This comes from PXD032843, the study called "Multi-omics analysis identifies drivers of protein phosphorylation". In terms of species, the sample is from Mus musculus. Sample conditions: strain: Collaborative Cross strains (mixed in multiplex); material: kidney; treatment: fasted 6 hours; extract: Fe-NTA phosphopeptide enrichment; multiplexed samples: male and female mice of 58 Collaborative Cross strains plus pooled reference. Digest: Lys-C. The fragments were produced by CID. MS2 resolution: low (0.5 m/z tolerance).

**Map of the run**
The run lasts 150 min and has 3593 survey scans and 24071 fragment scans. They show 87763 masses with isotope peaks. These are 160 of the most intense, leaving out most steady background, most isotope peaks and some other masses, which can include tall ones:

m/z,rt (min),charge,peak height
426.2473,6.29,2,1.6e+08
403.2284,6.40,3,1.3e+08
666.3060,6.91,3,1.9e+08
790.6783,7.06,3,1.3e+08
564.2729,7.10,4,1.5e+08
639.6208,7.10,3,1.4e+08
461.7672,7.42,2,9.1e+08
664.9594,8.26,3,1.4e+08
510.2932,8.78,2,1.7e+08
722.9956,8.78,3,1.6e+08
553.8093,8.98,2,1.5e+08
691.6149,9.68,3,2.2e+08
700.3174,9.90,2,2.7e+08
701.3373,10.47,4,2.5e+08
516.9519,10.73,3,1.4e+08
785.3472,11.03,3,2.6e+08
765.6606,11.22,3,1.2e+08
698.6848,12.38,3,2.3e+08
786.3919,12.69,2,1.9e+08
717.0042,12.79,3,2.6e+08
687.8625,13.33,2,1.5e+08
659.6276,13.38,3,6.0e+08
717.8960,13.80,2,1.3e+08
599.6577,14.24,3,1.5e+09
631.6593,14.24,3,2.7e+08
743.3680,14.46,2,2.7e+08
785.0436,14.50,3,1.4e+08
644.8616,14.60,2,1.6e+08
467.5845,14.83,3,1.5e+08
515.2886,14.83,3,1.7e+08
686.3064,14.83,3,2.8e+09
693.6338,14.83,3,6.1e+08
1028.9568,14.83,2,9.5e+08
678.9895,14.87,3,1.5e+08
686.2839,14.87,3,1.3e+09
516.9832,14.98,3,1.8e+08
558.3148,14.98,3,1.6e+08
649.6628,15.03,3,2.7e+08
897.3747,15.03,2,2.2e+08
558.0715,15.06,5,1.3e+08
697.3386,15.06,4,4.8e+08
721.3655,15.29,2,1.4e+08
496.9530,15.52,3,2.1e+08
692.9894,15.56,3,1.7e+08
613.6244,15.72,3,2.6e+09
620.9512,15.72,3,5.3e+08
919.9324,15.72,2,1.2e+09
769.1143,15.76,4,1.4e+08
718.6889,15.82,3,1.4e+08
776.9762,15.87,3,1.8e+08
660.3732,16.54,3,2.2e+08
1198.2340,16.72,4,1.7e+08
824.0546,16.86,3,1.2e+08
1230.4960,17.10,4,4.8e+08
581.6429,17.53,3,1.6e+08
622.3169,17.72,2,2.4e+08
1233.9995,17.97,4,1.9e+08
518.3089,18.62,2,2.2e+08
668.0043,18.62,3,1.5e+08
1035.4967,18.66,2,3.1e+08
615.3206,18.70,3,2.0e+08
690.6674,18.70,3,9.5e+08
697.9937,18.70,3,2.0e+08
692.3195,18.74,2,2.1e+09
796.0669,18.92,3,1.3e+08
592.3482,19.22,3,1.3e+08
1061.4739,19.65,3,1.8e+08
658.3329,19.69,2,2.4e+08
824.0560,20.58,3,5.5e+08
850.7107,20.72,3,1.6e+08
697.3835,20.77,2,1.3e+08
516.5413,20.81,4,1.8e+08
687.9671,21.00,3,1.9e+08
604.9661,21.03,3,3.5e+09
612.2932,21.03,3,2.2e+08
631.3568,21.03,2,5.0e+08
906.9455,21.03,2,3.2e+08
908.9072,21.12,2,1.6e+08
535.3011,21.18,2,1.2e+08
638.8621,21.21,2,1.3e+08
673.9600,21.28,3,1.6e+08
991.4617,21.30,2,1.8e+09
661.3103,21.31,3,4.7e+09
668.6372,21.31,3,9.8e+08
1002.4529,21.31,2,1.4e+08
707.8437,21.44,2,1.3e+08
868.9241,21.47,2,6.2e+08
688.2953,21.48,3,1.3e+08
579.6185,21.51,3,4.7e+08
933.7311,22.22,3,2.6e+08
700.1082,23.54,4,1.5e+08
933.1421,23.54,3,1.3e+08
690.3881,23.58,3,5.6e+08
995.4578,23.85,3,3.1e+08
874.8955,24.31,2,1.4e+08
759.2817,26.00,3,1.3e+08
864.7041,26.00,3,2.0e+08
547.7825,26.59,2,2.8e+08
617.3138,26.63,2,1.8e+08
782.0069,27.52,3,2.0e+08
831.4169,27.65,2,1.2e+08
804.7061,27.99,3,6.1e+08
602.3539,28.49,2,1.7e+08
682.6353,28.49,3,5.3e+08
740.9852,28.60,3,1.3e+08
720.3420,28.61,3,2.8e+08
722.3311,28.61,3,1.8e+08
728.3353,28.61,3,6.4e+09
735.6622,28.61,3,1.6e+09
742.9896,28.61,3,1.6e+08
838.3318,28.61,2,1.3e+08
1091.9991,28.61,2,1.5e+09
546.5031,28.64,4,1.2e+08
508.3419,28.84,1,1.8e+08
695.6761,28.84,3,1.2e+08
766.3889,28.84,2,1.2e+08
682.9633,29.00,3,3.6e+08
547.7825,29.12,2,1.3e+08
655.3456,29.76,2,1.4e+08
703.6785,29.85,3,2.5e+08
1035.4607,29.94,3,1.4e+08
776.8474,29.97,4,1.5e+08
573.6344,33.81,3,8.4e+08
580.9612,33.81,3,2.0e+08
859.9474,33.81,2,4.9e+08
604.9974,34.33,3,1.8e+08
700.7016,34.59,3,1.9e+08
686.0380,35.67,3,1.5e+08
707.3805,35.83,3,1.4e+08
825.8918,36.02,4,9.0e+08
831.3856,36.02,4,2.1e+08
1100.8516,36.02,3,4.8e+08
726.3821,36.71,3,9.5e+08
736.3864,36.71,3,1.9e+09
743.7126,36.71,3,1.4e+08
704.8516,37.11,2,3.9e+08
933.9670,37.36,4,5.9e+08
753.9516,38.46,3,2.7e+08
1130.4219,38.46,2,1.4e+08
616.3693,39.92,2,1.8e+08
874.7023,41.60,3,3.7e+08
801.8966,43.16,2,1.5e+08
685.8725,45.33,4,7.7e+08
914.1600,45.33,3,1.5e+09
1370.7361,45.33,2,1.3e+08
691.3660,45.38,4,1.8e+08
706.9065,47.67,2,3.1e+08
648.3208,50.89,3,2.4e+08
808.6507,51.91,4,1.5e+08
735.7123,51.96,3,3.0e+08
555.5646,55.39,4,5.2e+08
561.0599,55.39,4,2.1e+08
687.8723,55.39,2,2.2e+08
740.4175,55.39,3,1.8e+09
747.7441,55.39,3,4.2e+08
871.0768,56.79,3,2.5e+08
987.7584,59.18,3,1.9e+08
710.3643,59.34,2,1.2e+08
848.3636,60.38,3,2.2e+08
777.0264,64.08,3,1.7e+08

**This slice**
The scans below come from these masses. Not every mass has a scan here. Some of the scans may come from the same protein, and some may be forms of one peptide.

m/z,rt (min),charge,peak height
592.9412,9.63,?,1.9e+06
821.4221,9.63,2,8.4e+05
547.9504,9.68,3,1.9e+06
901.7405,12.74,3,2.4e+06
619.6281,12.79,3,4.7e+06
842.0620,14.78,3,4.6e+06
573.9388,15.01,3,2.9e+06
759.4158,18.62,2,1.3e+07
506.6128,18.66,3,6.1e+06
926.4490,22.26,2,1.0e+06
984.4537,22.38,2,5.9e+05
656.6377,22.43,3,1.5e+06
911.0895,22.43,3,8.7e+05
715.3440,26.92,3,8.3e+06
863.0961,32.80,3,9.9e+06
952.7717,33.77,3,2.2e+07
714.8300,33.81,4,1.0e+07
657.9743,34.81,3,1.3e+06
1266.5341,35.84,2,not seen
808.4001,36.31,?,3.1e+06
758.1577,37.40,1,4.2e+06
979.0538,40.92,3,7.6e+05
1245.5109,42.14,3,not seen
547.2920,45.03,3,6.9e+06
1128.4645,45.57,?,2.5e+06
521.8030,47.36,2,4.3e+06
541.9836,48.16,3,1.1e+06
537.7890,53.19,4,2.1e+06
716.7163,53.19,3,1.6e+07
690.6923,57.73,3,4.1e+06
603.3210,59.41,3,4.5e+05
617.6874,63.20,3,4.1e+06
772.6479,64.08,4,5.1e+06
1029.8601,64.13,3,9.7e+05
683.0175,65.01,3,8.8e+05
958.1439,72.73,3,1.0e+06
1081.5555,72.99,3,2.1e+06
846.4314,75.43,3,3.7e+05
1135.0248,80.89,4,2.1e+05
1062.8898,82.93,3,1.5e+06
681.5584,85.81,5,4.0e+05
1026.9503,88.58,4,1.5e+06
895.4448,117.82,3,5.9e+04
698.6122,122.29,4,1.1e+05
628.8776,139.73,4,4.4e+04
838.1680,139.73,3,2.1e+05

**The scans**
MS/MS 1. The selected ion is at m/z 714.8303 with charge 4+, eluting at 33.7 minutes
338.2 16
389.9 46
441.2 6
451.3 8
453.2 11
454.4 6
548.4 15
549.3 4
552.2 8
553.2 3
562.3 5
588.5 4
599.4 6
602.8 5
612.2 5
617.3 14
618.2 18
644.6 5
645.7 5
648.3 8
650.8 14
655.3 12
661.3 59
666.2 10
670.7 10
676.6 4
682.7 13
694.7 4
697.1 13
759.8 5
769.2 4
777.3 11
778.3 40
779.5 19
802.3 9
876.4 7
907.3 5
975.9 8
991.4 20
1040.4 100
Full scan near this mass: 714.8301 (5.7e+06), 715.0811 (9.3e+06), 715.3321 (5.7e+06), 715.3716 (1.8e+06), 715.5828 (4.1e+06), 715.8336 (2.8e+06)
Peak labels:
338.2: y2
453.2: y3
552.2: y4
778.3: y6
389.9: y6^2+
648.3: b3
777.3: b4
876.4: b5
694.7: b9^2+
975.9: b11^2+
645.7: b9-H3PO4^2+
661.3: y13^3+ or y14-H3PO4^3+
1040.4: y14^2+ or b12^2+
553.2: y4 isotope
779.5: y6 isotope
Potential peptides:
1. [TMTpro]-DEVEVS[Phospho]DDDEK[TMTpro]EPEVDYR (0.99)

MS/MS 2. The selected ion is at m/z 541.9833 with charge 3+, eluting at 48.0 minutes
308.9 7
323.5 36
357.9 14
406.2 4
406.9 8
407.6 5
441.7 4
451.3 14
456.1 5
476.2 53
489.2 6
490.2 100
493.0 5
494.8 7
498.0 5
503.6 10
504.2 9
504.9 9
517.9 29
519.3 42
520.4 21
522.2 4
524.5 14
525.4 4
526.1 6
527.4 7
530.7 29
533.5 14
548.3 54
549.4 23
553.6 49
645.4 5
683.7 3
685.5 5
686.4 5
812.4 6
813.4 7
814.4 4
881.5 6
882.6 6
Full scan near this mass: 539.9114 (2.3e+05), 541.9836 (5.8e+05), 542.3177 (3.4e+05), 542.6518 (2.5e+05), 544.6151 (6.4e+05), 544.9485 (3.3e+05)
Peak labels:
451.3: y1
548.3: y2
645.4: y3
323.5: y3^2+
504.9: y6^2+
553.6: y7^2+
406.2: b1
519.3: b2
490.2: b6^2+
881.5: b6-H3PO4
406.9: y4^2+ or b5^2+
549.4: y2 isotope
Potential peptides:
1. [TMTpro]-TLPPVS[Phospho]PPK[TMTpro] (0.99)

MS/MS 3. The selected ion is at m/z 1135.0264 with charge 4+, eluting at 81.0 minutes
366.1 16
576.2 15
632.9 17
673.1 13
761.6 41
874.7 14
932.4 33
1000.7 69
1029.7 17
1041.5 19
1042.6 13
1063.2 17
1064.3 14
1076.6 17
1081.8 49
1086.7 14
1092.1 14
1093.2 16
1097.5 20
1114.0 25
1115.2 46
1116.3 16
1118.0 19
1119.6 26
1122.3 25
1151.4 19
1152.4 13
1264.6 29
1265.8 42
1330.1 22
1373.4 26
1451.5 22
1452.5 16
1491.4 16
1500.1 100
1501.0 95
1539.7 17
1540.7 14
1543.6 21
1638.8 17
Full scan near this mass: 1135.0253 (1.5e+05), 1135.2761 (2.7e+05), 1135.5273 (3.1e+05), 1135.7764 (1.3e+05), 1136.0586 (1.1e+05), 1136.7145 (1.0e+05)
Peak labels:
874.7: y11^2+
932.4: y12^2+
1330.1: y19^2+
1373.4: y20^2+
1451.5: y22^2+
1500.1: y23^2+
1543.6: y24^2+
1063.2: y25^3+
1092.1: y26^3+
1151.4: b7
576.2: b7^2+
632.9: b8^2+
1539.7: b11
1093.2: y16-H3PO4^2+
1264.6: b8 or b21^2+
1152.4: b7 isotope
1540.7: b11 isotope
Potential peptides:
1. [TMTpro]-SQEDEEEISTSPGVSEFVSDAFDTC[Carbamidomethyl]S[Phospho]LNQEDLRK[TMTpro] (0.30)
2. [TMTpro]-SQEDEEEISTSPGVSEFVS[Phospho]DAFDTC[Carbamidomethyl]SLNQEDLRK[TMTpro] (0.20)
3. [TMTpro]-SQEDEEEISTSPGVS[Phospho]EFVSDAFDTC[Carbamidomethyl]SLNQEDLRK[TMTpro] (0.20)
4. [TMTpro]-SQEDEEEISTSPGVSEFVSDAFDT[Phospho]C[Carbamidomethyl]SLNQEDLRK[TMTpro] (0.10)

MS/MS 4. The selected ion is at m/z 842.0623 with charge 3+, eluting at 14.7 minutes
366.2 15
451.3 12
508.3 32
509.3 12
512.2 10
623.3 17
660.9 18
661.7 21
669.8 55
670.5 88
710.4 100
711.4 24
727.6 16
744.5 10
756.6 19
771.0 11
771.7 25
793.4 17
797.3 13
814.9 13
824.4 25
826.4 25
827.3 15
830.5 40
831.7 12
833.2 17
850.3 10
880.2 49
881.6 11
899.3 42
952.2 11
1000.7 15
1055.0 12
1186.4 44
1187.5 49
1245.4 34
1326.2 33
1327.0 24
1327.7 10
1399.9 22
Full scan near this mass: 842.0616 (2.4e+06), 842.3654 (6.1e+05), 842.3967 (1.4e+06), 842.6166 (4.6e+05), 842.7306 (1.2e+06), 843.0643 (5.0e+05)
Peak labels:
451.3: y1
508.3: y2
623.3: y3
710.4: y4
669.8: y11^2+
850.3: y15^2+
826.4: b4
1186.4: b8
771.7: b12^2+
814.9: b13^2+
660.9: y11-H2O^2+
727.6: y12^2+ or b11^2+
509.3: y2 isotope
711.4: y4 isotope
827.3: b4 isotope
Potential peptides:
1. [TMTpro]-S[Phospho]PQESTGDPGNSSSVSDGK[TMTpro] (0.65)
2. [TMTpro]-SPQEST[Phospho]GDPGNSSSVSDGK[TMTpro] (0.15)
3. [TMTpro]-SPQES[Phospho]TGDPGNSSSVSDGK[TMTpro] (0.10)

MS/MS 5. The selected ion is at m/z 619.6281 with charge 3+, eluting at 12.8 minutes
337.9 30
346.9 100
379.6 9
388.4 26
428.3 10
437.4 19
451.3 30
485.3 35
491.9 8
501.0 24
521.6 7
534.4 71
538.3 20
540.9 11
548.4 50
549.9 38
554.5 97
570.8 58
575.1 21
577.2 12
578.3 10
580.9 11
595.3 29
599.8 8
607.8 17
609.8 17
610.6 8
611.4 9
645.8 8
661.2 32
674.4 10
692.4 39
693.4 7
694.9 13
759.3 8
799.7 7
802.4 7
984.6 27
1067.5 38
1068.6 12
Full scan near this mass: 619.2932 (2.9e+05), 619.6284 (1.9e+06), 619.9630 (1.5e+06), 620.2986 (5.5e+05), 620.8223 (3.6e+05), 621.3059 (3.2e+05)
Peak labels:
451.3: y1
538.3: y2
595.3: y3
692.4: y4
346.9: y4^2+
437.4: y5^2+
549.9: y8^2+
759.3: b4
674.4: y4-H2O
388.4: y5-H3PO4^2+
540.9: y8-H2O^2+
1067.5: b8-H3PO4
534.4: b8-H3PO4^2+
611.4: b10-H3PO4^2+
694.9: b11-H2O^2+
501.0: y8-H3PO4^2+ or y7^2+
693.4: y4 isotope
1068.6: b8-H3PO4 isotope
Potential peptides:
1. [TMTpro]-GSET[Phospho]PGAT[Phospho]PGSK[TMTpro] (0.60)
2. [TMTpro]-GS[Phospho]ETPGAT[Phospho]PGSK[TMTpro] (0.35)

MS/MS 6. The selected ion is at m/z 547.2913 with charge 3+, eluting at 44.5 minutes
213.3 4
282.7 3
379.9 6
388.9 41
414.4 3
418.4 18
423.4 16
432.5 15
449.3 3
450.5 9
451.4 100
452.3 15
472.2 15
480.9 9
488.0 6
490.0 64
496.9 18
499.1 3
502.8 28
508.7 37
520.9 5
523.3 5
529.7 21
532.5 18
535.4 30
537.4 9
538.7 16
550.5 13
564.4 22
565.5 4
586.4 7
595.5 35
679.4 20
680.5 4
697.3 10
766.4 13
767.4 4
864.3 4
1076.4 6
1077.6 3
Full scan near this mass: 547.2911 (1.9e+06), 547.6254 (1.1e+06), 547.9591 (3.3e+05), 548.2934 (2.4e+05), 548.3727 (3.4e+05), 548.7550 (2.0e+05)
Peak labels:
451.4: y1
564.4: y2
282.7: y2^2+
679.4: y3
388.9: y4^2+
449.3: b2
550.5: b3
697.3: b4
864.3: b5
1076.4: b7
538.7: b7^2+
595.5: b8^2+
379.9: y4-H2O^2+
423.4: y5-H3PO4^2+
496.9: y6-H3PO4^2+
766.4: b5-H3PO4
490.0: b7-H3PO4^2+
529.7: b7-H2O^2+
586.4: b8-H2O^2+
432.5: b6-H3PO4^2+ or b5^2+
472.2: y5^2+ or b6-H2O^2+
452.3: y1 isotope
565.5: y2 isotope
680.5: y3 isotope
767.4: b5-H3PO4 isotope
1077.6: b7 isotope
Potential peptides:
1. [TMTpro]-GSTFS[Phospho]PDLK[TMTpro] (0.99)

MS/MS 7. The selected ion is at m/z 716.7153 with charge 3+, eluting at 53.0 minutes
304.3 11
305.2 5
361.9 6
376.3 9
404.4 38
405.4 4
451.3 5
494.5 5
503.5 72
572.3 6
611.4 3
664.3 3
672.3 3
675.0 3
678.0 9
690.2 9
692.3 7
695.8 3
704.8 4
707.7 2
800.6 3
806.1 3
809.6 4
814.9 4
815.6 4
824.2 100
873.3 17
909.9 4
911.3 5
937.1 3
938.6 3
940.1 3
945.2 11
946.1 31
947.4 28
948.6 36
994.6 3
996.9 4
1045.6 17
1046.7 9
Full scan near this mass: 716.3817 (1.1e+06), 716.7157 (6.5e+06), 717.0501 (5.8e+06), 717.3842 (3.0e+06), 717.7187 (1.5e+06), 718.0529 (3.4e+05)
Peak labels:
451.3: y1
304.3: y2^2+
361.9: y3^2+
503.5: y6^2+
873.3: y13^2+
404.4: b1
611.4: y8-H3PO4^2+
1045.6: b8-H3PO4
704.8: b11-H2O^2+
800.6: b13-H3PO4^2+
376.3: a1
824.2: y13-H3PO4^2+ or y12^2+
405.4: b1 isotope
1046.7: b8-H3PO4 isotope
Potential peptides:
1. [TMTpro]-VPAIGSFS[Phospho]PGEDRK[TMTpro] (0.85)
2. [TMTpro]-VPAIGS[Phospho]FSPGEDRK[TMTpro] (0.10)

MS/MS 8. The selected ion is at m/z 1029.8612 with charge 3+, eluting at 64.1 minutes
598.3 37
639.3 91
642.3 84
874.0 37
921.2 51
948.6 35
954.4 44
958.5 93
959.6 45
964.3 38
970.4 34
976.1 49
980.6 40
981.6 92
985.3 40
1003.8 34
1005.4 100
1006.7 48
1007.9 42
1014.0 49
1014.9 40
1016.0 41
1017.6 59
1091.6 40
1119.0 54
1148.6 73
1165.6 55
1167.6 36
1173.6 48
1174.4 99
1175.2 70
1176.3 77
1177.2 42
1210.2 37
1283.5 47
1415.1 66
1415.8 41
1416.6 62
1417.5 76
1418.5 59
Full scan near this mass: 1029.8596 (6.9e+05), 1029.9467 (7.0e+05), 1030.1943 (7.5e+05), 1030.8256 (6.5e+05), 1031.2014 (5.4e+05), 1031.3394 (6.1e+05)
Peak labels:
639.3: y3
958.5: y6
1283.5: y9
921.2: y14^2+
1006.7: y16^2+
1091.6: y18^2+
642.3: b3
1167.6: b19^2+
1148.6: b9-H3PO4
1176.3: b20-H3PO4^2+
959.6: y6 isotope
Potential peptides:
1. [TMTpro]-HSLPS[Phospho]GLGLSETQITSHGFDSTK[TMTpro] (0.45)
2. [TMTpro]-HS[Phospho]LPSGLGLSETQITSHGFDSTK[TMTpro] (0.30)

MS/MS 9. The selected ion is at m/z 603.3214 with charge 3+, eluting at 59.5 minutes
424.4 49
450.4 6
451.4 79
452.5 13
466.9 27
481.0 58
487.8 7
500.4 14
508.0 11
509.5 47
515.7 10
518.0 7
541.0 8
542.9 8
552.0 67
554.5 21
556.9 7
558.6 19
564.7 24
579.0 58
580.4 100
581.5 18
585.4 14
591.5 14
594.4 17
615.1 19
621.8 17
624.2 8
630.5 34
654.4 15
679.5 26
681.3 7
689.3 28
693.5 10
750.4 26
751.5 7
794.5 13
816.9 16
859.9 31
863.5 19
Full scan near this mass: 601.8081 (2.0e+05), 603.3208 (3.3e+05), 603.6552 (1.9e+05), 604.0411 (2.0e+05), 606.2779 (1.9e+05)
Peak labels:
451.4: y1
580.4: y2
693.5: y3
750.4: y4
424.4: y5^2+
508.0: y6^2+
564.7: y7^2+
624.2: b3
681.3: b4
794.5: b5
558.6: b8^2+
615.1: b9^2+
679.5: b10^2+
863.5: b6-H3PO4
509.5: b8-H3PO4^2+
630.5: b10-H3PO4^2+
481.0: b7-H3PO4^2+ or b6^2+
452.5: y1 isotope
581.5: y2 isotope
751.5: y4 isotope
Potential peptides:
1. [TMTpro]-DGFGLS[Phospho]PGIEK[TMTpro] (0.99)

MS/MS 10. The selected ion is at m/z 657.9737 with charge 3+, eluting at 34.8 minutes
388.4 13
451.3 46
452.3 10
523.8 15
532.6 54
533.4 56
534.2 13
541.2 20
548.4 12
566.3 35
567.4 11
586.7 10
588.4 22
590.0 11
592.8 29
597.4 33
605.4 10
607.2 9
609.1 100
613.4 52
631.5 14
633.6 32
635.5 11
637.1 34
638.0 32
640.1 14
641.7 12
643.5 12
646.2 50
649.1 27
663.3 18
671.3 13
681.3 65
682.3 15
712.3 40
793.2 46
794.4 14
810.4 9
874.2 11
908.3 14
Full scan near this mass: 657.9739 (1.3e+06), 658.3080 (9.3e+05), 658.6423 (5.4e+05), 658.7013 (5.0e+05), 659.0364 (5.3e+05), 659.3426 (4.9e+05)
Peak labels:
451.3: y1
566.3: y2
681.3: y3
810.4: y4
532.6: y6^2+
908.3: b5
646.2: b8^2+
548.4: y2-H2O
541.2: y7-H3PO4^2+
597.4: b8-H3PO4^2+
712.3: b10-H3PO4^2+
452.3: y1 isotope
567.4: y2 isotope
682.3: y3 isotope
Potential peptides:
1. [TMTpro]-LDPYDS[Phospho]SEDDK[TMTpro] (0.55)
2. [TMTpro]-LDPYDSS[Phospho]EDDK[TMTpro] (0.45)

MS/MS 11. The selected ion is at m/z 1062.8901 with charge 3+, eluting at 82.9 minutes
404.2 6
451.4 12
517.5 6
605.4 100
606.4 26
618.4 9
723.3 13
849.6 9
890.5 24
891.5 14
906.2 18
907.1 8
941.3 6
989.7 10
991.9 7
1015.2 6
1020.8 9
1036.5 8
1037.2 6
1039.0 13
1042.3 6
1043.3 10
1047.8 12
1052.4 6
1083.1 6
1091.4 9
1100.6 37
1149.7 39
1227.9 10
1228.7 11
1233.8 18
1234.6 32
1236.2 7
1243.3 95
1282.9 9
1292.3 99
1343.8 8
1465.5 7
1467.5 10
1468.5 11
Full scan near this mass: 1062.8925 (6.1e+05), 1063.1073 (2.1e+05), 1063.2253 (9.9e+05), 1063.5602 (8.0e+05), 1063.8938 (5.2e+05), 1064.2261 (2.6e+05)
Peak labels:
451.4: y1
605.4: y3
890.5: y6
404.2: b1
517.5: b2
618.4: b3
723.3: b10^2+
1091.4: b16^2+
1236.2: y20-H3PO4^2+
849.6: b13-H3PO4^2+
906.2: b14-H3PO4^2+
989.7: b15-H2O^2+
1042.3: b16-H3PO4^2+
1100.6: b17-H3PO4^2+
1282.9: b20-H2O^2+ or b20-NH3^2+
606.4: y3 isotope
891.5: y6 isotope
Potential peptides:
1. [TMTpro]-VLTPTQVMNRPSS[Phospho]ISWDGLDPGK[TMTpro] (0.55)
2. [TMTpro]-VLTPTQVMNRPS[Phospho]SISWDGLDPGK[TMTpro] (0.25)
3. [TMTpro]-VLTPTQVMNRPSSIS[Phospho]WDGLDPGK[TMTpro] (0.10)

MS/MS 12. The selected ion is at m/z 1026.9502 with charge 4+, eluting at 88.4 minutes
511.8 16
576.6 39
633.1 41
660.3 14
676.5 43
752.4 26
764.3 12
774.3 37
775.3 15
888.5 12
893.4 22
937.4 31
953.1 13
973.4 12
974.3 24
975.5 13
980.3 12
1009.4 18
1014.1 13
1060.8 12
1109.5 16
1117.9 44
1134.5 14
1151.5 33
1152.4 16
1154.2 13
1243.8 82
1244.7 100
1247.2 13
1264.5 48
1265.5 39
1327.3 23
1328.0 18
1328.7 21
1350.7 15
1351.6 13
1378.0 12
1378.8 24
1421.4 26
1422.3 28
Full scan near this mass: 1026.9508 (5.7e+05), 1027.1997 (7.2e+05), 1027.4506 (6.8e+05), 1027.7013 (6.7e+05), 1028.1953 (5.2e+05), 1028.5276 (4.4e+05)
Peak labels:
660.3: y5
774.3: y6
1134.5: y9
1350.7: y11
1009.4: y17^2+
1243.8: y22^2+
1327.3: y23^2+
1421.4: y25^2+
764.3: b4
893.4: b5
511.8: b6^2+
1151.5: b7
1264.5: b8
1328.7: y24-H3PO4^2+
1109.5: b17-H2O^2+
1378.0: b22^2+ or y24^2+
775.3: y6 isotope
1152.4: b7 isotope
1265.5: b8 isotope
Potential peptides:
1. [TMTpro]-SQEDEEEISTS[Phospho]PGVSEFVSDAFDTC[Carbamidomethyl]SLNQEDLR (0.60)
2. [TMTpro]-SQEDEEEISTSPGVSEFVS[Phospho]DAFDTC[Carbamidomethyl]SLNQEDLR (0.10)
3. [TMTpro]-SQEDEEEISTSPGVS[Phospho]EFVSDAFDTC[Carbamidomethyl]SLNQEDLR (0.05)
4. [TMTpro]-SQEDEEEIST[Phospho]SPGVSEFVSDAFDTC[Carbamidomethyl]SLNQEDLR (0.05)

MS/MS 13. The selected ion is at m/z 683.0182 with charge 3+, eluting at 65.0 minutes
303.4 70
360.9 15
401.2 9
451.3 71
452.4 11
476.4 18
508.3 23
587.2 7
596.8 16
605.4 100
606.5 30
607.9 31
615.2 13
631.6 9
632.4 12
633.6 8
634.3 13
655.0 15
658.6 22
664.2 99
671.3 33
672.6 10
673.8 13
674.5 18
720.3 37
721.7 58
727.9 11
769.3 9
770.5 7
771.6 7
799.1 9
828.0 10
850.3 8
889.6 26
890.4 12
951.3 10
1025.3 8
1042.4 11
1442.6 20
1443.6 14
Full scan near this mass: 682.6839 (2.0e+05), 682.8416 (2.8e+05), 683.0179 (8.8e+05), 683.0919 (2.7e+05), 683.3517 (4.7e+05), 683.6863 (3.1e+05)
Peak labels:
451.3: y1
508.3: y2
605.4: y3
303.4: y3^2+
720.3: y4
360.9: y4^2+
596.8: y8^2+
769.3: b4
1042.4: b6
607.9: b8^2+
664.2: b9^2+
1442.6: b10
721.7: b10^2+
799.1: b12^2+
671.3: b4-H3PO4
615.2: b9-H3PO4^2+
672.6: b10-H3PO4^2+
452.4: y1 isotope
606.5: y3 isotope
1443.6: b10 isotope
Potential peptides:
1. [TMTpro]-PS[Phospho]SISWDGLDPGK[TMTpro] (0.50)
2. [TMTpro]-PSS[Phospho]ISWDGLDPGK[TMTpro] (0.40)

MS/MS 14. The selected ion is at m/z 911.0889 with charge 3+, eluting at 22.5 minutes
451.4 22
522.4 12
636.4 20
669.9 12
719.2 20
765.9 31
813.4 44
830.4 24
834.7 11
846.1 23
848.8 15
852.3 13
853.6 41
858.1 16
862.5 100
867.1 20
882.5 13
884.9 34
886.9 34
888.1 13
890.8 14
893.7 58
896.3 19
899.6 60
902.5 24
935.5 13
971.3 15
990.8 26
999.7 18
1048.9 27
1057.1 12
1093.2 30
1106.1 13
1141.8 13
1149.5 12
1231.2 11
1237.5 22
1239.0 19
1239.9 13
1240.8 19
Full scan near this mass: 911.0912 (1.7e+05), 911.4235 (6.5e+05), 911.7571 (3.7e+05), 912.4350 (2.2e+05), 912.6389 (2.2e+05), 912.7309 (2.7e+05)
Peak labels:
451.4: y1
522.4: y2
636.4: y3
719.2: b9^2+
1048.9: b15^2+
669.9: b9-H3PO4^2+
999.7: b15-H3PO4^2+
Potential peptides:
1. [TMTpro]-SPRDS[Phospho]GC[Carbamidomethyl]YESSENLENAK[TMTpro] (0.25)
2. [TMTpro]-S[Phospho]PRDSGC[Carbamidomethyl]YESSENLENAK[TMTpro] (0.25)
3. [TMTpro]-SPRDSGC[Carbamidomethyl]YESS[Phospho]ENLENAK[TMTpro] (0.15)
4. [TMTpro]-SPRDSGC[Carbamidomethyl]YES[Phospho]SENLENAK[TMTpro] (0.15)

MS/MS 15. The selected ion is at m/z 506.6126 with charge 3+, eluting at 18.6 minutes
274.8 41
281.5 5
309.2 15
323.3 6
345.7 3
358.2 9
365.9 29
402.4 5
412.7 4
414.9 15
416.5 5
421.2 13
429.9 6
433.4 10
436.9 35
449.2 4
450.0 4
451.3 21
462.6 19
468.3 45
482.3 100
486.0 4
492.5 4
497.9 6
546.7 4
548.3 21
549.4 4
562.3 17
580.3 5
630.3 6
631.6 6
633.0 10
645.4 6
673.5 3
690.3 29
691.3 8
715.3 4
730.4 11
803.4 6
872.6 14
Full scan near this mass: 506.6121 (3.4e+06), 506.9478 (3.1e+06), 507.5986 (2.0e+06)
Peak labels:
451.3: y1
548.3: y2
274.8: y2^2+
715.3: y3
358.2: y3^2+
414.9: y4^2+
562.3: b2
690.3: b3
803.4: b4
402.4: b4^2+
309.2: y3-H3PO4^2+
730.4: y4-H3PO4
365.9: y4-H3PO4^2+
429.9: y5-H3PO4^2+
436.9: b5-H3PO4^2+
433.4: b1 or y1-H2O
549.4: y2 isotope
691.3: b3 isotope
Potential peptides:
1. [TMTpro]-QEQLS[Phospho]PK[TMTpro] (0.90)

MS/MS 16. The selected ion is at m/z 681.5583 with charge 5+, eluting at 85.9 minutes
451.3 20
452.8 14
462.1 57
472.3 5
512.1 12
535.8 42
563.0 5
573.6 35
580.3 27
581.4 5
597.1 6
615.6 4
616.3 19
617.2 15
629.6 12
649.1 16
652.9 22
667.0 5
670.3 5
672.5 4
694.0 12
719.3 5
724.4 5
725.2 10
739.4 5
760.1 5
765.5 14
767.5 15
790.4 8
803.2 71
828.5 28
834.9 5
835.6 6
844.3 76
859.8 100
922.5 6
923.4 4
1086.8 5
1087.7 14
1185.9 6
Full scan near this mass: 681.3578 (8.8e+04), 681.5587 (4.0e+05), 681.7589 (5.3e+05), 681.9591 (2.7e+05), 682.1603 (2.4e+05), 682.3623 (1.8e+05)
Peak labels:
451.3: y1
580.3: y2
922.5: y6
462.1: y6^2+
616.3: y9^2+
724.4: y11^2+
760.1: y12^2+
844.3: y14^2+
694.0: b10^2+
767.5: b11^2+
803.2: b12^2+
859.8: b13^2+
1086.8: b19-H3PO4^2+
581.4: y2 isotope
923.4: y6 isotope
Potential peptides:
1. [TMTpro]-RGSGSVDET[Phospho]LFALPAASEPVIPSSAEK[TMTpro] (0.40)
2. [TMTpro]-RGSGS[Phospho]VDETLFALPAASEPVIPSSAEK[TMTpro] (0.25)
3. [TMTpro]-RGS[Phospho]GSVDETLFALPAASEPVIPSSAEK[TMTpro] (0.20)

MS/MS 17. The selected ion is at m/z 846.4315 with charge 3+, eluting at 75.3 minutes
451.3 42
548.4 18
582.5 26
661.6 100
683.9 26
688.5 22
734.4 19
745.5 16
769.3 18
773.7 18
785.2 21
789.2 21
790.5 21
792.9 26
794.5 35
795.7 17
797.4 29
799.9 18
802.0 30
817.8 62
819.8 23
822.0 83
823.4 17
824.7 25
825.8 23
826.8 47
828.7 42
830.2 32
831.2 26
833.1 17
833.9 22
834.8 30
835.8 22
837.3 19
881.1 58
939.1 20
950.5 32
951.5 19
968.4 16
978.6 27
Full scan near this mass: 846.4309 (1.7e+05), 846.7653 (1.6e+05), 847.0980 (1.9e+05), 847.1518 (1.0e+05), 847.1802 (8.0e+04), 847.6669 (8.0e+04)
Peak labels:
451.3: y1
661.6: y3
790.5: y4
950.5: y5
582.5: y8^2+
828.7: y13^2+
734.4: b4
968.4: b6
794.5: b13^2+
939.1: b15^2+
745.5: b13-H3PO4^2+
978.6: b16-H2O^2+
Potential peptides:
1. [TMTpro]-NMLAFSS[Phospho]PAAGGVC[Carbamidomethyl]EPLK[TMTpro] (0.85)

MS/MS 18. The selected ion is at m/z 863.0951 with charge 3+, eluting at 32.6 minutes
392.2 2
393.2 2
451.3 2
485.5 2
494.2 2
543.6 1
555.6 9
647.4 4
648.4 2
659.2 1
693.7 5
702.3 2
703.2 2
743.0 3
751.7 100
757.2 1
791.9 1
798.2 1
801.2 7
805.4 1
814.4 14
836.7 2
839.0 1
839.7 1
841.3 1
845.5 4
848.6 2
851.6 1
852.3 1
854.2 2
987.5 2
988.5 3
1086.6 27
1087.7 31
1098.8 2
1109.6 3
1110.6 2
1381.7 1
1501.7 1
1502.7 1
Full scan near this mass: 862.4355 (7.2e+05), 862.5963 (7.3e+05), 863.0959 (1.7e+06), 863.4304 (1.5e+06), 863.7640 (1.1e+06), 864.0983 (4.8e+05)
Peak labels:
647.4: y3
1109.6: y7
555.6: y7^2+
1501.7: y10
751.7: y10^2+
801.2: y11^2+
1098.8: y17^2+
987.5: b7
1086.6: b8
693.7: y9-H2O^2+
648.4: y3 isotope
1110.6: y7 isotope
Potential peptides:
1. [TMTpro]-SPPDQSAVPNT[Phospho]PPST[Phospho]PVK[TMTpro] (0.65)
2. [TMTpro]-SPPDQSAVPNT[Phospho]PPS[Phospho]TPVK[TMTpro] (0.25)

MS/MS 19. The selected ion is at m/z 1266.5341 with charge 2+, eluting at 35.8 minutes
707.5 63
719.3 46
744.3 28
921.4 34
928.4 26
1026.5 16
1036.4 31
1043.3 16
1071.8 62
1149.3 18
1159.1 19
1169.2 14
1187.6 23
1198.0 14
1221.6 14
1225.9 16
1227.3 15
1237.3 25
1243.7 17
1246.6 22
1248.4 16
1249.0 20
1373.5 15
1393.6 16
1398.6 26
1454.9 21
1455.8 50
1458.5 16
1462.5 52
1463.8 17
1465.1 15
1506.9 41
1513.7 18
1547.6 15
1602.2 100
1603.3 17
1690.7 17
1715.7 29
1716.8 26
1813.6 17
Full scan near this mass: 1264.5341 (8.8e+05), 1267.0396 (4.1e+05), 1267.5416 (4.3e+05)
Peak labels:
744.3: y6
1026.5: y8
1813.6: y15
719.3: b4
921.4: b6
1036.4: b7
928.4: y8-H3PO4
1043.3: y9-H3PO4
1398.6: y12-H3PO4
1513.7: y13-H3PO4
1715.7: y15-H3PO4
1690.7: b13-H3PO4
1716.8: y15-H3PO4 isotope
Potential peptides:
1. [TMTpro]-LEGDSDDLLEDS[Phospho]DSEEHSR (0.70)
2. [TMTpro]-LEGDSDDLLEDSDS[Phospho]EEHSR (0.10)
3. [TMTpro]-LEGDSDDLLEDSDSEEHS[Phospho]R (0.05)

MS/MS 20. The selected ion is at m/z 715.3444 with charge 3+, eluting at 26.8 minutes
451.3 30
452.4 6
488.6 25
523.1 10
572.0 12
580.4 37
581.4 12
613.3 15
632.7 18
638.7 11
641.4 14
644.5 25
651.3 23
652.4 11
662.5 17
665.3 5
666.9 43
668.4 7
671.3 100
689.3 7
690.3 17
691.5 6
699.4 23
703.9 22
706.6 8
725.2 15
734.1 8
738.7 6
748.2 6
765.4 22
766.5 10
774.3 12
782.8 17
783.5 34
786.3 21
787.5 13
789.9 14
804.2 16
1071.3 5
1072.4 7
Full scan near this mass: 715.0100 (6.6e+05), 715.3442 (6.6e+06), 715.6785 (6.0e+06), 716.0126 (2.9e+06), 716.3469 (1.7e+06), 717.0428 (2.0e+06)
Peak labels:
451.3: y1
580.4: y2
651.3: y3
765.4: y4
572.0: y7^2+
671.3: y9^2+
804.2: b5
690.3: b10^2+
782.8: b12^2+
665.3: y10-H3PO4^2+
786.3: b5-H2O
1071.3: b8-H3PO4
641.4: b10-H3PO4^2+
689.3: a4
452.4: y1 isotope
581.4: y2 isotope
652.4: y3 isotope
766.5: y4 isotope
787.5: b5-H2O isotope
Potential peptides:
1. [TMTpro]-SS[Phospho]TGSPTS[Phospho]PINAEK[TMTpro] (0.50)
2. [TMTpro]-S[Phospho]STGSPTS[Phospho]PINAEK[TMTpro] (0.30)
3. [TMTpro]-SST[Phospho]GSPTS[Phospho]PINAEK[TMTpro] (0.10)

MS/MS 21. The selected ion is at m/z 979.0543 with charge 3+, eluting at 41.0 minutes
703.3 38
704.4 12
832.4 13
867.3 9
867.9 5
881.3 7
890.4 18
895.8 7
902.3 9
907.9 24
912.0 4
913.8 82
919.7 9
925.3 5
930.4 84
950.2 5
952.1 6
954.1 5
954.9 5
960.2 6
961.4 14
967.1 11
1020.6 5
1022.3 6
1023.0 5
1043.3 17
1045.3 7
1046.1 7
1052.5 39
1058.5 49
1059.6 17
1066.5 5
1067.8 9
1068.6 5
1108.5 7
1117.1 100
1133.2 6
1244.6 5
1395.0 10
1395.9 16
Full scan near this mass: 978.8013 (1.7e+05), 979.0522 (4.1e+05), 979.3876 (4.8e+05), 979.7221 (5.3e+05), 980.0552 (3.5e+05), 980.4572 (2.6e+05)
Peak labels:
703.3: y7
832.4: y8
961.4: y9
1058.5: y10
867.3: b11^2+
895.8: b12^2+
1052.5: b15^2+
1117.1: b16^2+
1244.6: b19^2+
1395.0: b22^2+
890.4: b13-H3PO4^2+
930.4: b13-H2O^2+
1043.3: b15-H2O^2+
1067.8: b16-H3PO4^2+
704.4: y7 isotope
1059.6: y10 isotope
Potential peptides:
1. [TMTpro]-DIFHC[Carbamidomethyl]DDDS[Phospho]DEGSPEEPSASDVQ (0.50)
2. [TMTpro]-DIFHC[Carbamidomethyl]DDDSDEGS[Phospho]PEEPSASDVQ (0.40)

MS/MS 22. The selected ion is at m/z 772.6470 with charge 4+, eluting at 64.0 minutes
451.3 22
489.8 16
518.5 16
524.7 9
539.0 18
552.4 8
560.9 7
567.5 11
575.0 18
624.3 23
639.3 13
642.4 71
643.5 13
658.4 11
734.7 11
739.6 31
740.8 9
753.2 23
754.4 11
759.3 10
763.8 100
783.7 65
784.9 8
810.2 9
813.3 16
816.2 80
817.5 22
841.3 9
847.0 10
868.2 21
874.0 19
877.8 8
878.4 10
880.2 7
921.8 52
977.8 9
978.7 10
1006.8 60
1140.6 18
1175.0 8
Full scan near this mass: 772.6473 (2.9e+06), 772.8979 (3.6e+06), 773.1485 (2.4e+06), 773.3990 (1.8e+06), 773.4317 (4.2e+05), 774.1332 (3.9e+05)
Peak labels:
451.3: y1
552.4: y2
639.3: y3
754.4: y4
877.8: y13^2+
921.8: y14^2+
977.8: y15^2+
1006.8: y16^2+
816.2: y20^3+
539.0: b7^2+
567.5: b8^2+
489.8: b7-H3PO4^2+
518.5: b8-H3PO4^2+
575.0: b9-H3PO4^2+
624.3: b3-H2O or b9^2+
642.4: b3 or y9^2+
Potential peptides:
1. [TMTpro]-HSLPS[Phospho]GLGLSETQITSHGFDSTK[TMTpro] (0.55)
2. [TMTpro]-HS[Phospho]LPSGLGLSETQITSHGFDSTK[TMTpro] (0.40)

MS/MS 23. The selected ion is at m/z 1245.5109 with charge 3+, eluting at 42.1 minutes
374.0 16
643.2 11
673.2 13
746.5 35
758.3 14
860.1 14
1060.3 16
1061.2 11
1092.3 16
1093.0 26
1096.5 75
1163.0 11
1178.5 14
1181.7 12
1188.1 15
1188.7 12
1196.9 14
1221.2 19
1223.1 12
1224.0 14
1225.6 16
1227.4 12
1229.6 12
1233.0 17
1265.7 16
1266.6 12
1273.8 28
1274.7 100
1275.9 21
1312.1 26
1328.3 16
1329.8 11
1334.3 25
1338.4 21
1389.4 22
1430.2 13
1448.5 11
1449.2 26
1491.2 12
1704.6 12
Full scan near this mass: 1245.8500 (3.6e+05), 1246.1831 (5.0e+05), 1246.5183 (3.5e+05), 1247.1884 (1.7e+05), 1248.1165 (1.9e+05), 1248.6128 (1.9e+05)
Peak labels:
746.5: y4
1096.5: y18^2+
1181.7: y20^2+
1225.6: y21^2+
1273.8: y22^2+
1338.4: y23^2+
860.1: b7
1060.3: b9
643.2: b11^2+
1061.2: b9 isotope
Potential peptides:
1. [Acetyl]-MEDPSEEAEQPSGDPGMGM[Oxidation]DSVEAGDTT[Phospho]PPTK[TMTpro] (0.25)
2. [Acetyl]-MEDPSEEAEQPSGDPGM[Oxidation]GMDSVEAGDT[Phospho]TPPTK[TMTpro] (0.15)
3. [Acetyl]-MEDPSEEAEQPSGDPGMGM[Oxidation]DSVEAGDT[Phospho]TPPTK[TMTpro] (0.10)
4. [Acetyl]-MEDPSEEAEQPSGDPGMGM[Oxidation]DS[Phospho]VEAGDTTPPTK[TMTpro] (0.10)

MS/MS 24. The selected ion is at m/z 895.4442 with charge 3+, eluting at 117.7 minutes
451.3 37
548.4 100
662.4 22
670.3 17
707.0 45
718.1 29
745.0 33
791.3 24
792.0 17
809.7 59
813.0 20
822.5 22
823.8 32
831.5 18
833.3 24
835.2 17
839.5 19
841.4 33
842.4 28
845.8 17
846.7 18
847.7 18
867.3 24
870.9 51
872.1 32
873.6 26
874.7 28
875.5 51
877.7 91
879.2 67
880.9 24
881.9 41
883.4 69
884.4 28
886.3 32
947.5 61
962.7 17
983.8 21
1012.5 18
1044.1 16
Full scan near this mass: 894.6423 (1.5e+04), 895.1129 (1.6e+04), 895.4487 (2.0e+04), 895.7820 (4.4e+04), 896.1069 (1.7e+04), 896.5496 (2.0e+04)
Peak labels:
451.3: y1
548.4: y2
662.4: y3
791.3: y4
745.0: b10^2+
809.7: b11^2+
947.5: b13^2+
881.9: b12-H2O^2+
Potential peptides:
1. [TMTpro]-GITWGEDT[Phospho]LMEYLENPK[TMTpro] (0.45)
2. [TMTpro]-GIT[Phospho]WGEDTLMEYLENPK[TMTpro] (0.40)

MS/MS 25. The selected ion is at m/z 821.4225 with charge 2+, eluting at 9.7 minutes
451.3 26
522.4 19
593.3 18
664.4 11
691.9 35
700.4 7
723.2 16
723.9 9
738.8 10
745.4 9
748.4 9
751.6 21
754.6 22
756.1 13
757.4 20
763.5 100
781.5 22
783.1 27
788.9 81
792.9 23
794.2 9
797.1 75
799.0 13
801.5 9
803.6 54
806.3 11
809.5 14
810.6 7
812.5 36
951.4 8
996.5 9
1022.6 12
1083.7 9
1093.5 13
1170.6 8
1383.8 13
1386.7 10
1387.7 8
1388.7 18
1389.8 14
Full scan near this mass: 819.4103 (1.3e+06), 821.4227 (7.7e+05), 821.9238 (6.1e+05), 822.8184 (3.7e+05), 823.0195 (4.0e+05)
Peak labels:
451.3: y1
522.4: y2
593.3: y3
664.4: y4
751.6: y5
996.5: y8
1083.7: y9
1170.6: y10
951.4: b8-H3PO4
1022.6: b9-H3PO4
1093.5: b10-H3PO4
812.5: precursor-H2O^2+
Potential peptides:
1. [TMTpro]-S[Phospho]SSSSASAAAK[TMTpro] (0.85)
2. [TMTpro]-SS[Phospho]SSSASAAAK[TMTpro] (0.10)

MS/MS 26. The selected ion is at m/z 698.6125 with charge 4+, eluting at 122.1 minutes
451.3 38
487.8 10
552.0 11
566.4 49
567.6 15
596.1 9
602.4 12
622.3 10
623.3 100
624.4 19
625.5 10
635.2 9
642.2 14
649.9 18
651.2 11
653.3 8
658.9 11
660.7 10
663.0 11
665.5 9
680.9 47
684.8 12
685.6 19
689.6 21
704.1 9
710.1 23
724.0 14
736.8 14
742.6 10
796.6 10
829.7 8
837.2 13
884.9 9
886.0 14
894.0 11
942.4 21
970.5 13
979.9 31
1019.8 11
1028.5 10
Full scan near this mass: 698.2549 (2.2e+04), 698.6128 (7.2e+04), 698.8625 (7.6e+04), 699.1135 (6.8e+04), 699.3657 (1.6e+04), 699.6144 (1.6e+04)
Peak labels:
451.3: y1
623.3: y3
689.6: y10^2+
796.6: y12^2+
886.0: b13^2+
1028.5: b16^2+
658.9: b10-H3PO4^2+
837.2: b13-H3PO4^2+
979.9: b16-H3PO4^2+
566.4: y2 or b3
942.4: b14^2+ or b6-NH3
624.4: y3 isotope
Potential peptides:
1. [TMTpro]-SSSS[Phospho]PELQTLQDILGDLGDK[TMTpro] (0.55)
2. [TMTpro]-SSS[Phospho]SPELQTLQDILGDLGDK[TMTpro] (0.15)
3. [TMTpro]-SS[Phospho]SSPELQTLQDILGDLGDK[TMTpro] (0.10)
4. [TMTpro]-S[Phospho]SSSPELQTLQDILGDLGDK[TMTpro] (0.05)

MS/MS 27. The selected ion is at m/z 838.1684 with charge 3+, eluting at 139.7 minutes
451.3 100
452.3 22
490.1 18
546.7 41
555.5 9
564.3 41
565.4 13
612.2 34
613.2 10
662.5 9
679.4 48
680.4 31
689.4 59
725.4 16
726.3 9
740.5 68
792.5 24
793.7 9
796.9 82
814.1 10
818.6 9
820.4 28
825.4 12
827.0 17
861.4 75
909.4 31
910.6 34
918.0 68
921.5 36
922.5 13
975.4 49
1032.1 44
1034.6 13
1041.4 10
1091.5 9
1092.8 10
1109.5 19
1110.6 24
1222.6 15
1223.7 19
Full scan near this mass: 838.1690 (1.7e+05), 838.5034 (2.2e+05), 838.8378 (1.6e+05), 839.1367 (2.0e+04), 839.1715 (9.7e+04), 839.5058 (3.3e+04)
Peak labels:
451.3: y1
564.3: y2
679.4: y3
792.5: y4
921.5: y5
1034.6: y6
725.4: b4
909.4: b6
1109.5: b8
555.5: b8^2+
1222.6: b9
612.2: b9^2+
796.9: b12^2+
861.4: b13^2+
918.0: b14^2+
975.4: b15^2+
1032.1: b16^2+
452.3: y1 isotope
565.4: y2 isotope
726.3: b4 isotope
793.7: y4 isotope
922.5: y5 isotope
Potential peptides:
1. [TMTpro]-TATFAISILQQIELDLK[TMTpro] (0.99)

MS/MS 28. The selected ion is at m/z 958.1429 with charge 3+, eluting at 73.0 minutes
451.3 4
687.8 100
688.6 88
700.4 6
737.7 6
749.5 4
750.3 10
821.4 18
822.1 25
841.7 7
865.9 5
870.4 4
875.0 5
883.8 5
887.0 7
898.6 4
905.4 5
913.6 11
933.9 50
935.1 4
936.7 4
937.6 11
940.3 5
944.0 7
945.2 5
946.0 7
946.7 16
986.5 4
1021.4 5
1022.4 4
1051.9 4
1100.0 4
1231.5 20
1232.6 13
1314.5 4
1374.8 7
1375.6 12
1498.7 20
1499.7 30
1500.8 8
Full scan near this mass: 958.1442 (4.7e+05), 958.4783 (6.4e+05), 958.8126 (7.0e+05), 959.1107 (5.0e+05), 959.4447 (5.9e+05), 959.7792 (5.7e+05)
Peak labels:
451.3: y1
1374.8: y10
687.8: y10^2+
737.7: y11^2+
821.4: y13^2+
1021.4: b6
1231.5: b8
700.4: b10^2+
1498.7: b11
750.3: b11^2+
749.5: b12-H3PO4^2+
1232.6: b8 isotope
Potential peptides:
1. [TMTpro]-ES[Phospho]GTDFPIPAVPPGTDPETEK[TMTpro] (0.55)
2. [TMTpro]-ESGT[Phospho]DFPIPAVPPGTDPETEK[TMTpro] (0.30)

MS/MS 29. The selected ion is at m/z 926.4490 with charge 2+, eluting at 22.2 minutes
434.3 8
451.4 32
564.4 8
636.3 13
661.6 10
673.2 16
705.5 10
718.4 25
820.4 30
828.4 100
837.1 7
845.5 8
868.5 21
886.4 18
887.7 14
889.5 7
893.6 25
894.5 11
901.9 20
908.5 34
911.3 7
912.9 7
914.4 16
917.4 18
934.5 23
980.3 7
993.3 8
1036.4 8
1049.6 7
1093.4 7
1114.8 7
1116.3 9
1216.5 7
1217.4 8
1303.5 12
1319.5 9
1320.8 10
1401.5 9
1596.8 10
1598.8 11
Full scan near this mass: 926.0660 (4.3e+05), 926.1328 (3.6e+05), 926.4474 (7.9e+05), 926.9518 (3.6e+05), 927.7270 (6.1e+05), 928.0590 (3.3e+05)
Peak labels:
451.4: y1
564.4: y2
661.6: y3
718.4: y4
934.5: y6
1049.6: y7
1216.5: y8
636.3: b3
1401.5: b10
1320.8: y10-H3PO4
705.5: b4-H3PO4
820.4: b5-H3PO4
1036.4: b7-H3PO4
1116.3: b7-H2O
1093.4: b8-H3PO4
1303.5: b10-H3PO4
917.4: precursor-H2O^2+
Potential peptides:
1. [TMTpro]-ESDS[Phospho]DSEGPIK[TMTpro] (0.95)

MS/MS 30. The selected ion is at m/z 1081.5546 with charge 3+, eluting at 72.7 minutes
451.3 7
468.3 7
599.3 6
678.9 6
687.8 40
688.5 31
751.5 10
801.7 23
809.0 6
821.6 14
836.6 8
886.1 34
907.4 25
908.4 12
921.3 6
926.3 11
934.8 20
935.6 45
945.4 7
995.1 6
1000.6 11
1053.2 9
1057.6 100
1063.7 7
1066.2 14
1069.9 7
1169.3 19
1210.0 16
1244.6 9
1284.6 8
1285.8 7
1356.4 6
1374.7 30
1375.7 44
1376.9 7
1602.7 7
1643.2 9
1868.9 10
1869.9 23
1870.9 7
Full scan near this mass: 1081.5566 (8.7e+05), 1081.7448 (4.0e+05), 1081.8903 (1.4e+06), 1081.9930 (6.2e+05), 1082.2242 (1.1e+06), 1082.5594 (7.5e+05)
Peak labels:
451.3: y1
907.4: y5
1374.7: y10
687.8: y10^2+
821.6: y13^2+
1057.6: y17^2+
1284.6: y21^2+
1244.6: b8
801.7: b11^2+
1868.9: b14
836.6: b13-H3PO4^2+
934.8: b15-H3PO4^2+ or b14^2+
908.4: y5 isotope
Potential peptides:
1. [TMTpro]-LTRES[Phospho]GTDFPIPAVPPGTDPETEK[TMTpro] (0.40)
2. [TMTpro]-LT[Phospho]RESGTDFPIPAVPPGTDPETEK[TMTpro] (0.30)
3. [TMTpro]-LTRESGT[Phospho]DFPIPAVPPGTDPETEK[TMTpro] (0.15)

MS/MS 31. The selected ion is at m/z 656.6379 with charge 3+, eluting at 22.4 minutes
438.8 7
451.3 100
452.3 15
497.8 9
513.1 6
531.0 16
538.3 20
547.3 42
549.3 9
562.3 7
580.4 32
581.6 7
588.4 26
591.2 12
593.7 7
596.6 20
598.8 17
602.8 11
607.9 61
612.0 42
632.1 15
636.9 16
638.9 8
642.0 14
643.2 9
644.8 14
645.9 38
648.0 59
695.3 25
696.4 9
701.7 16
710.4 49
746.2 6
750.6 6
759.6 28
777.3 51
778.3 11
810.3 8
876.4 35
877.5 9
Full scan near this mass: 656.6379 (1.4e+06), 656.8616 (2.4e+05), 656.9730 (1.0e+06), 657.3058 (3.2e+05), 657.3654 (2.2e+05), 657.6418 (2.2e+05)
Peak labels:
451.3: y1
580.4: y2
695.3: y3
810.3: y4
596.6: y7^2+
549.3: b2
777.3: b4
876.4: b5
438.8: b5^2+
759.6: b10^2+
562.3: y2-H2O
497.8: y6-H3PO4^2+
612.0: y8-H3PO4^2+
513.1: b6-H2O^2+
531.0: b7-H3PO4^2+
588.4: b8-H3PO4^2+
645.9: b9-H3PO4^2+
710.4: y9^2+ or b10-H3PO4^2+
452.3: y1 isotope
581.6: y2 isotope
696.4: y3 isotope
778.3: b4 isotope
877.5: b5 isotope
Potential peptides:
1. [TMTpro]-DEVEVS[Phospho]DDDEK[TMTpro] (0.99)

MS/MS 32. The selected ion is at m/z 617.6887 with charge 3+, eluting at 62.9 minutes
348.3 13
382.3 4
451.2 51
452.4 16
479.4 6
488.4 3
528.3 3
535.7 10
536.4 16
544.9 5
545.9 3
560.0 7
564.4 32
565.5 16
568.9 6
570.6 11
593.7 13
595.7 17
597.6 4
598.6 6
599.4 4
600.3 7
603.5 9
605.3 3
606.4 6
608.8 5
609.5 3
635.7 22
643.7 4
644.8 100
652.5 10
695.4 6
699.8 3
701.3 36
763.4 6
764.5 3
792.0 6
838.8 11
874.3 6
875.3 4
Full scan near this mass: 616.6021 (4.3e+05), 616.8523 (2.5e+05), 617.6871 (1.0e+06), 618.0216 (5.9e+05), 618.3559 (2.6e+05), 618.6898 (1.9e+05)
Peak labels:
451.2: y1
564.4: y2
763.4: y4
874.3: b5
544.9: b7^2+
608.8: b8^2+
644.8: b9^2+
701.3: b10^2+
535.7: b7-H2O^2+
452.4: y1 isotope
565.5: y2 isotope
764.5: y4 isotope
875.3: b5 isotope
Potential peptides:
1. [TMTpro]-STS[Phospho]TITLQALK[TMTpro] (0.35)
2. [TMTpro]-STST[Phospho]ITLQALK[TMTpro] (0.20)
3. [TMTpro]-ST[Phospho]STITLQALK[TMTpro] (0.20)
4. [TMTpro]-S[Phospho]TSTITLQALK[TMTpro] (0.15)

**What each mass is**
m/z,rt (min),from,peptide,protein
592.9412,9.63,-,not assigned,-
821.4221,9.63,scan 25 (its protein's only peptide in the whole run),[TMTpro]-S[Phospho]SSSSASAAAK[TMTpro] (site uncertain),Hadh (rests on one peptide)
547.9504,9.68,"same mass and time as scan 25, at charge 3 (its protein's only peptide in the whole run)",[TMTpro]-S[Phospho]SSSSASAAAK[TMTpro] (site uncertain),Hadh (rests on one peptide)
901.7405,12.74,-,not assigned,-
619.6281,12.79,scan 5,[TMTpro]-GSET[Phospho]PGAT[Phospho]PGSK[TMTpro] (site uncertain),Sf3b1
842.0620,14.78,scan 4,[TMTpro]-S[Phospho]PQESTGDPGNSSSVSDGK[TMTpro] (site uncertain),Trps1
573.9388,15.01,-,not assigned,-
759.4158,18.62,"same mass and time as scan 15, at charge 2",[TMTpro]-QEQLS[Phospho]PK[TMTpro],Ncoa3
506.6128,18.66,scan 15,[TMTpro]-QEQLS[Phospho]PK[TMTpro],Ncoa3
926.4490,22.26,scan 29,[TMTpro]-ESDS[Phospho]DSEGPIK[TMTpro],Phactr4
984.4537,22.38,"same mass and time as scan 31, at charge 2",[TMTpro]-DEVEVS[Phospho]DDDEK[TMTpro],Mylk
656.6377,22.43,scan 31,[TMTpro]-DEVEVS[Phospho]DDDEK[TMTpro],Mylk
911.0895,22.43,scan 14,[TMTpro]-SPRDS[Phospho]GC[Carbamidomethyl]YESSENLENAK[TMTpro] (only a guess),"Sash1, if the peptide is right"
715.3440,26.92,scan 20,[TMTpro]-SS[Phospho]TGSPTS[Phospho]PINAEK[TMTpro] (site uncertain),Mylk
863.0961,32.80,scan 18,[TMTpro]-SPPDQSAVPNT[Phospho]PPST[Phospho]PVK[TMTpro] (site uncertain),Add1
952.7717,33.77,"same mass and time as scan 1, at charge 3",[TMTpro]-DEVEVS[Phospho]DDDEK[TMTpro]EPEVDYR,Mylk
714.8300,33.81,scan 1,[TMTpro]-DEVEVS[Phospho]DDDEK[TMTpro]EPEVDYR,Mylk
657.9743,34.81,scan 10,[TMTpro]-LDPYDS[Phospho]SEDDK[TMTpro] (site uncertain),Septin4
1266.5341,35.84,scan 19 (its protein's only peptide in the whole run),[TMTpro]-LEGDSDDLLEDS[Phospho]DSEEHSR (site uncertain),Birc6 (rests on one peptide)
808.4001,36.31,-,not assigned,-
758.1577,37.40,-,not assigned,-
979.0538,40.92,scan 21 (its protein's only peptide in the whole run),[TMTpro]-DIFHC[Carbamidomethyl]DDDS[Phospho]DEGSPEEPSASDVQ (site uncertain),Ttf1 (rests on one peptide)
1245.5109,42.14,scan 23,[Acetyl]-MEDPSEEAEQPSGDPGMGM[Oxidation]DSVEAGDTT[Phospho]PPTK[TMTpro] (only a guess),"Phactr4, if the peptide is right"
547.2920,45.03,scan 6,[TMTpro]-GSTFS[Phospho]PDLK[TMTpro],Znf638
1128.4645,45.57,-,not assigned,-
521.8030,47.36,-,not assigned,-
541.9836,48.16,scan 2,[TMTpro]-TLPPVS[Phospho]PPK[TMTpro],Eif4g1
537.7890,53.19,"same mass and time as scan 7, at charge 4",[TMTpro]-VPAIGSFS[Phospho]PGEDRK[TMTpro] (site uncertain),Mylk
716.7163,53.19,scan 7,[TMTpro]-VPAIGSFS[Phospho]PGEDRK[TMTpro] (site uncertain),Mylk
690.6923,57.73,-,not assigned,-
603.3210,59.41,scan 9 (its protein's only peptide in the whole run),[TMTpro]-DGFGLS[Phospho]PGIEK[TMTpro],Akap9 (rests on one peptide)
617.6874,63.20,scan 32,[TMTpro]-STS[Phospho]TITLQALK[TMTpro] (site uncertain),Mylk
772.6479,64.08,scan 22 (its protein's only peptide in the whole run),[TMTpro]-HSLPS[Phospho]GLGLSETQITSHGFDSTK[TMTpro] (site uncertain),Arfip1 (rests on one peptide)
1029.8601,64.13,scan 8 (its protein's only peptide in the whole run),[TMTpro]-HSLPS[Phospho]GLGLSETQITSHGFDSTK[TMTpro] (only a guess),"Arfip1, if the peptide is right (rests on one peptide)"
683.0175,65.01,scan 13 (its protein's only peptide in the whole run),[TMTpro]-PS[Phospho]SISWDGLDPGK[TMTpro] (site uncertain),Pebp1 (rests on one peptide)
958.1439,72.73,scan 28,[TMTpro]-ES[Phospho]GTDFPIPAVPPGTDPETEK[TMTpro] (site uncertain),Septin4
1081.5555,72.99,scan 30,[TMTpro]-LTRES[Phospho]GTDFPIPAVPPGTDPETEK[TMTpro] (site uncertain),Septin4
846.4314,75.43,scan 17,[TMTpro]-NMLAFSS[Phospho]PAAGGVC[Carbamidomethyl]EPLK[TMTpro],Trps1
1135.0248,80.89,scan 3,[TMTpro]-SQEDEEEISTSPGVSEFVSDAFDTC[Carbamidomethyl]S[Phospho]LNQEDLRK[TMTpro] (only a guess),"Syap1, if the peptide is right"
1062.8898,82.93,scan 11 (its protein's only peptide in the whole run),[TMTpro]-VLTPTQVMNRPSS[Phospho]ISWDGLDPGK[TMTpro] (site uncertain),Pebp1 (rests on one peptide)
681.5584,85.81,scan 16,[TMTpro]-RGSGSVDET[Phospho]LFALPAASEPVIPSSAEK[TMTpro] (site uncertain),Rtn4
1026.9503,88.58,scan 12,[TMTpro]-SQEDEEEISTS[Phospho]PGVSEFVSDAFDTC[Carbamidomethyl]SLNQEDLR (site uncertain),Syap1
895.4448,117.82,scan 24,[TMTpro]-GITWGEDT[Phospho]LMEYLENPK[TMTpro] (site uncertain),Cycs
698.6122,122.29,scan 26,[TMTpro]-SSSS[Phospho]PELQTLQDILGDLGDK[TMTpro] (site uncertain),Tsc2
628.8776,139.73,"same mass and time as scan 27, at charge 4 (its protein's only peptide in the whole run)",[TMTpro]-TATFAISILQQIELDLK[TMTpro],Eif4a1 (rests on one peptide)
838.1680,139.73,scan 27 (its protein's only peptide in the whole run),[TMTpro]-TATFAISILQQIELDLK[TMTpro],Eif4a1 (rests on one peptide)

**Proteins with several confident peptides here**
- Scans 1, 7, 20, 31 and 32: 5 peptides of Myosin light chain kinase, smooth muscle (Mylk, Q6PDN3). These scans cover residues 331-341, 348-361, 1455-1472 and 1794-1807 of its 1941 residues.
- Scans 4 and 17: 2 peptides of Zinc finger transcription factor Trps1 (Trps1, Q925H1). These scans cover residues 109-126 and 1041-1059 of its 1281 residues.
- Scans 10, 28 and 30: 3 peptides of Septin-4 (Septin4, P28661). These scans cover residues 112-122 and 428-451 of its 478 residues.
- Scans 11 and 13: 2 peptides of Phosphatidylethanolamine-binding protein 1 (Pebp1, P70296). These scans cover residues 40-62 of its 187 residues.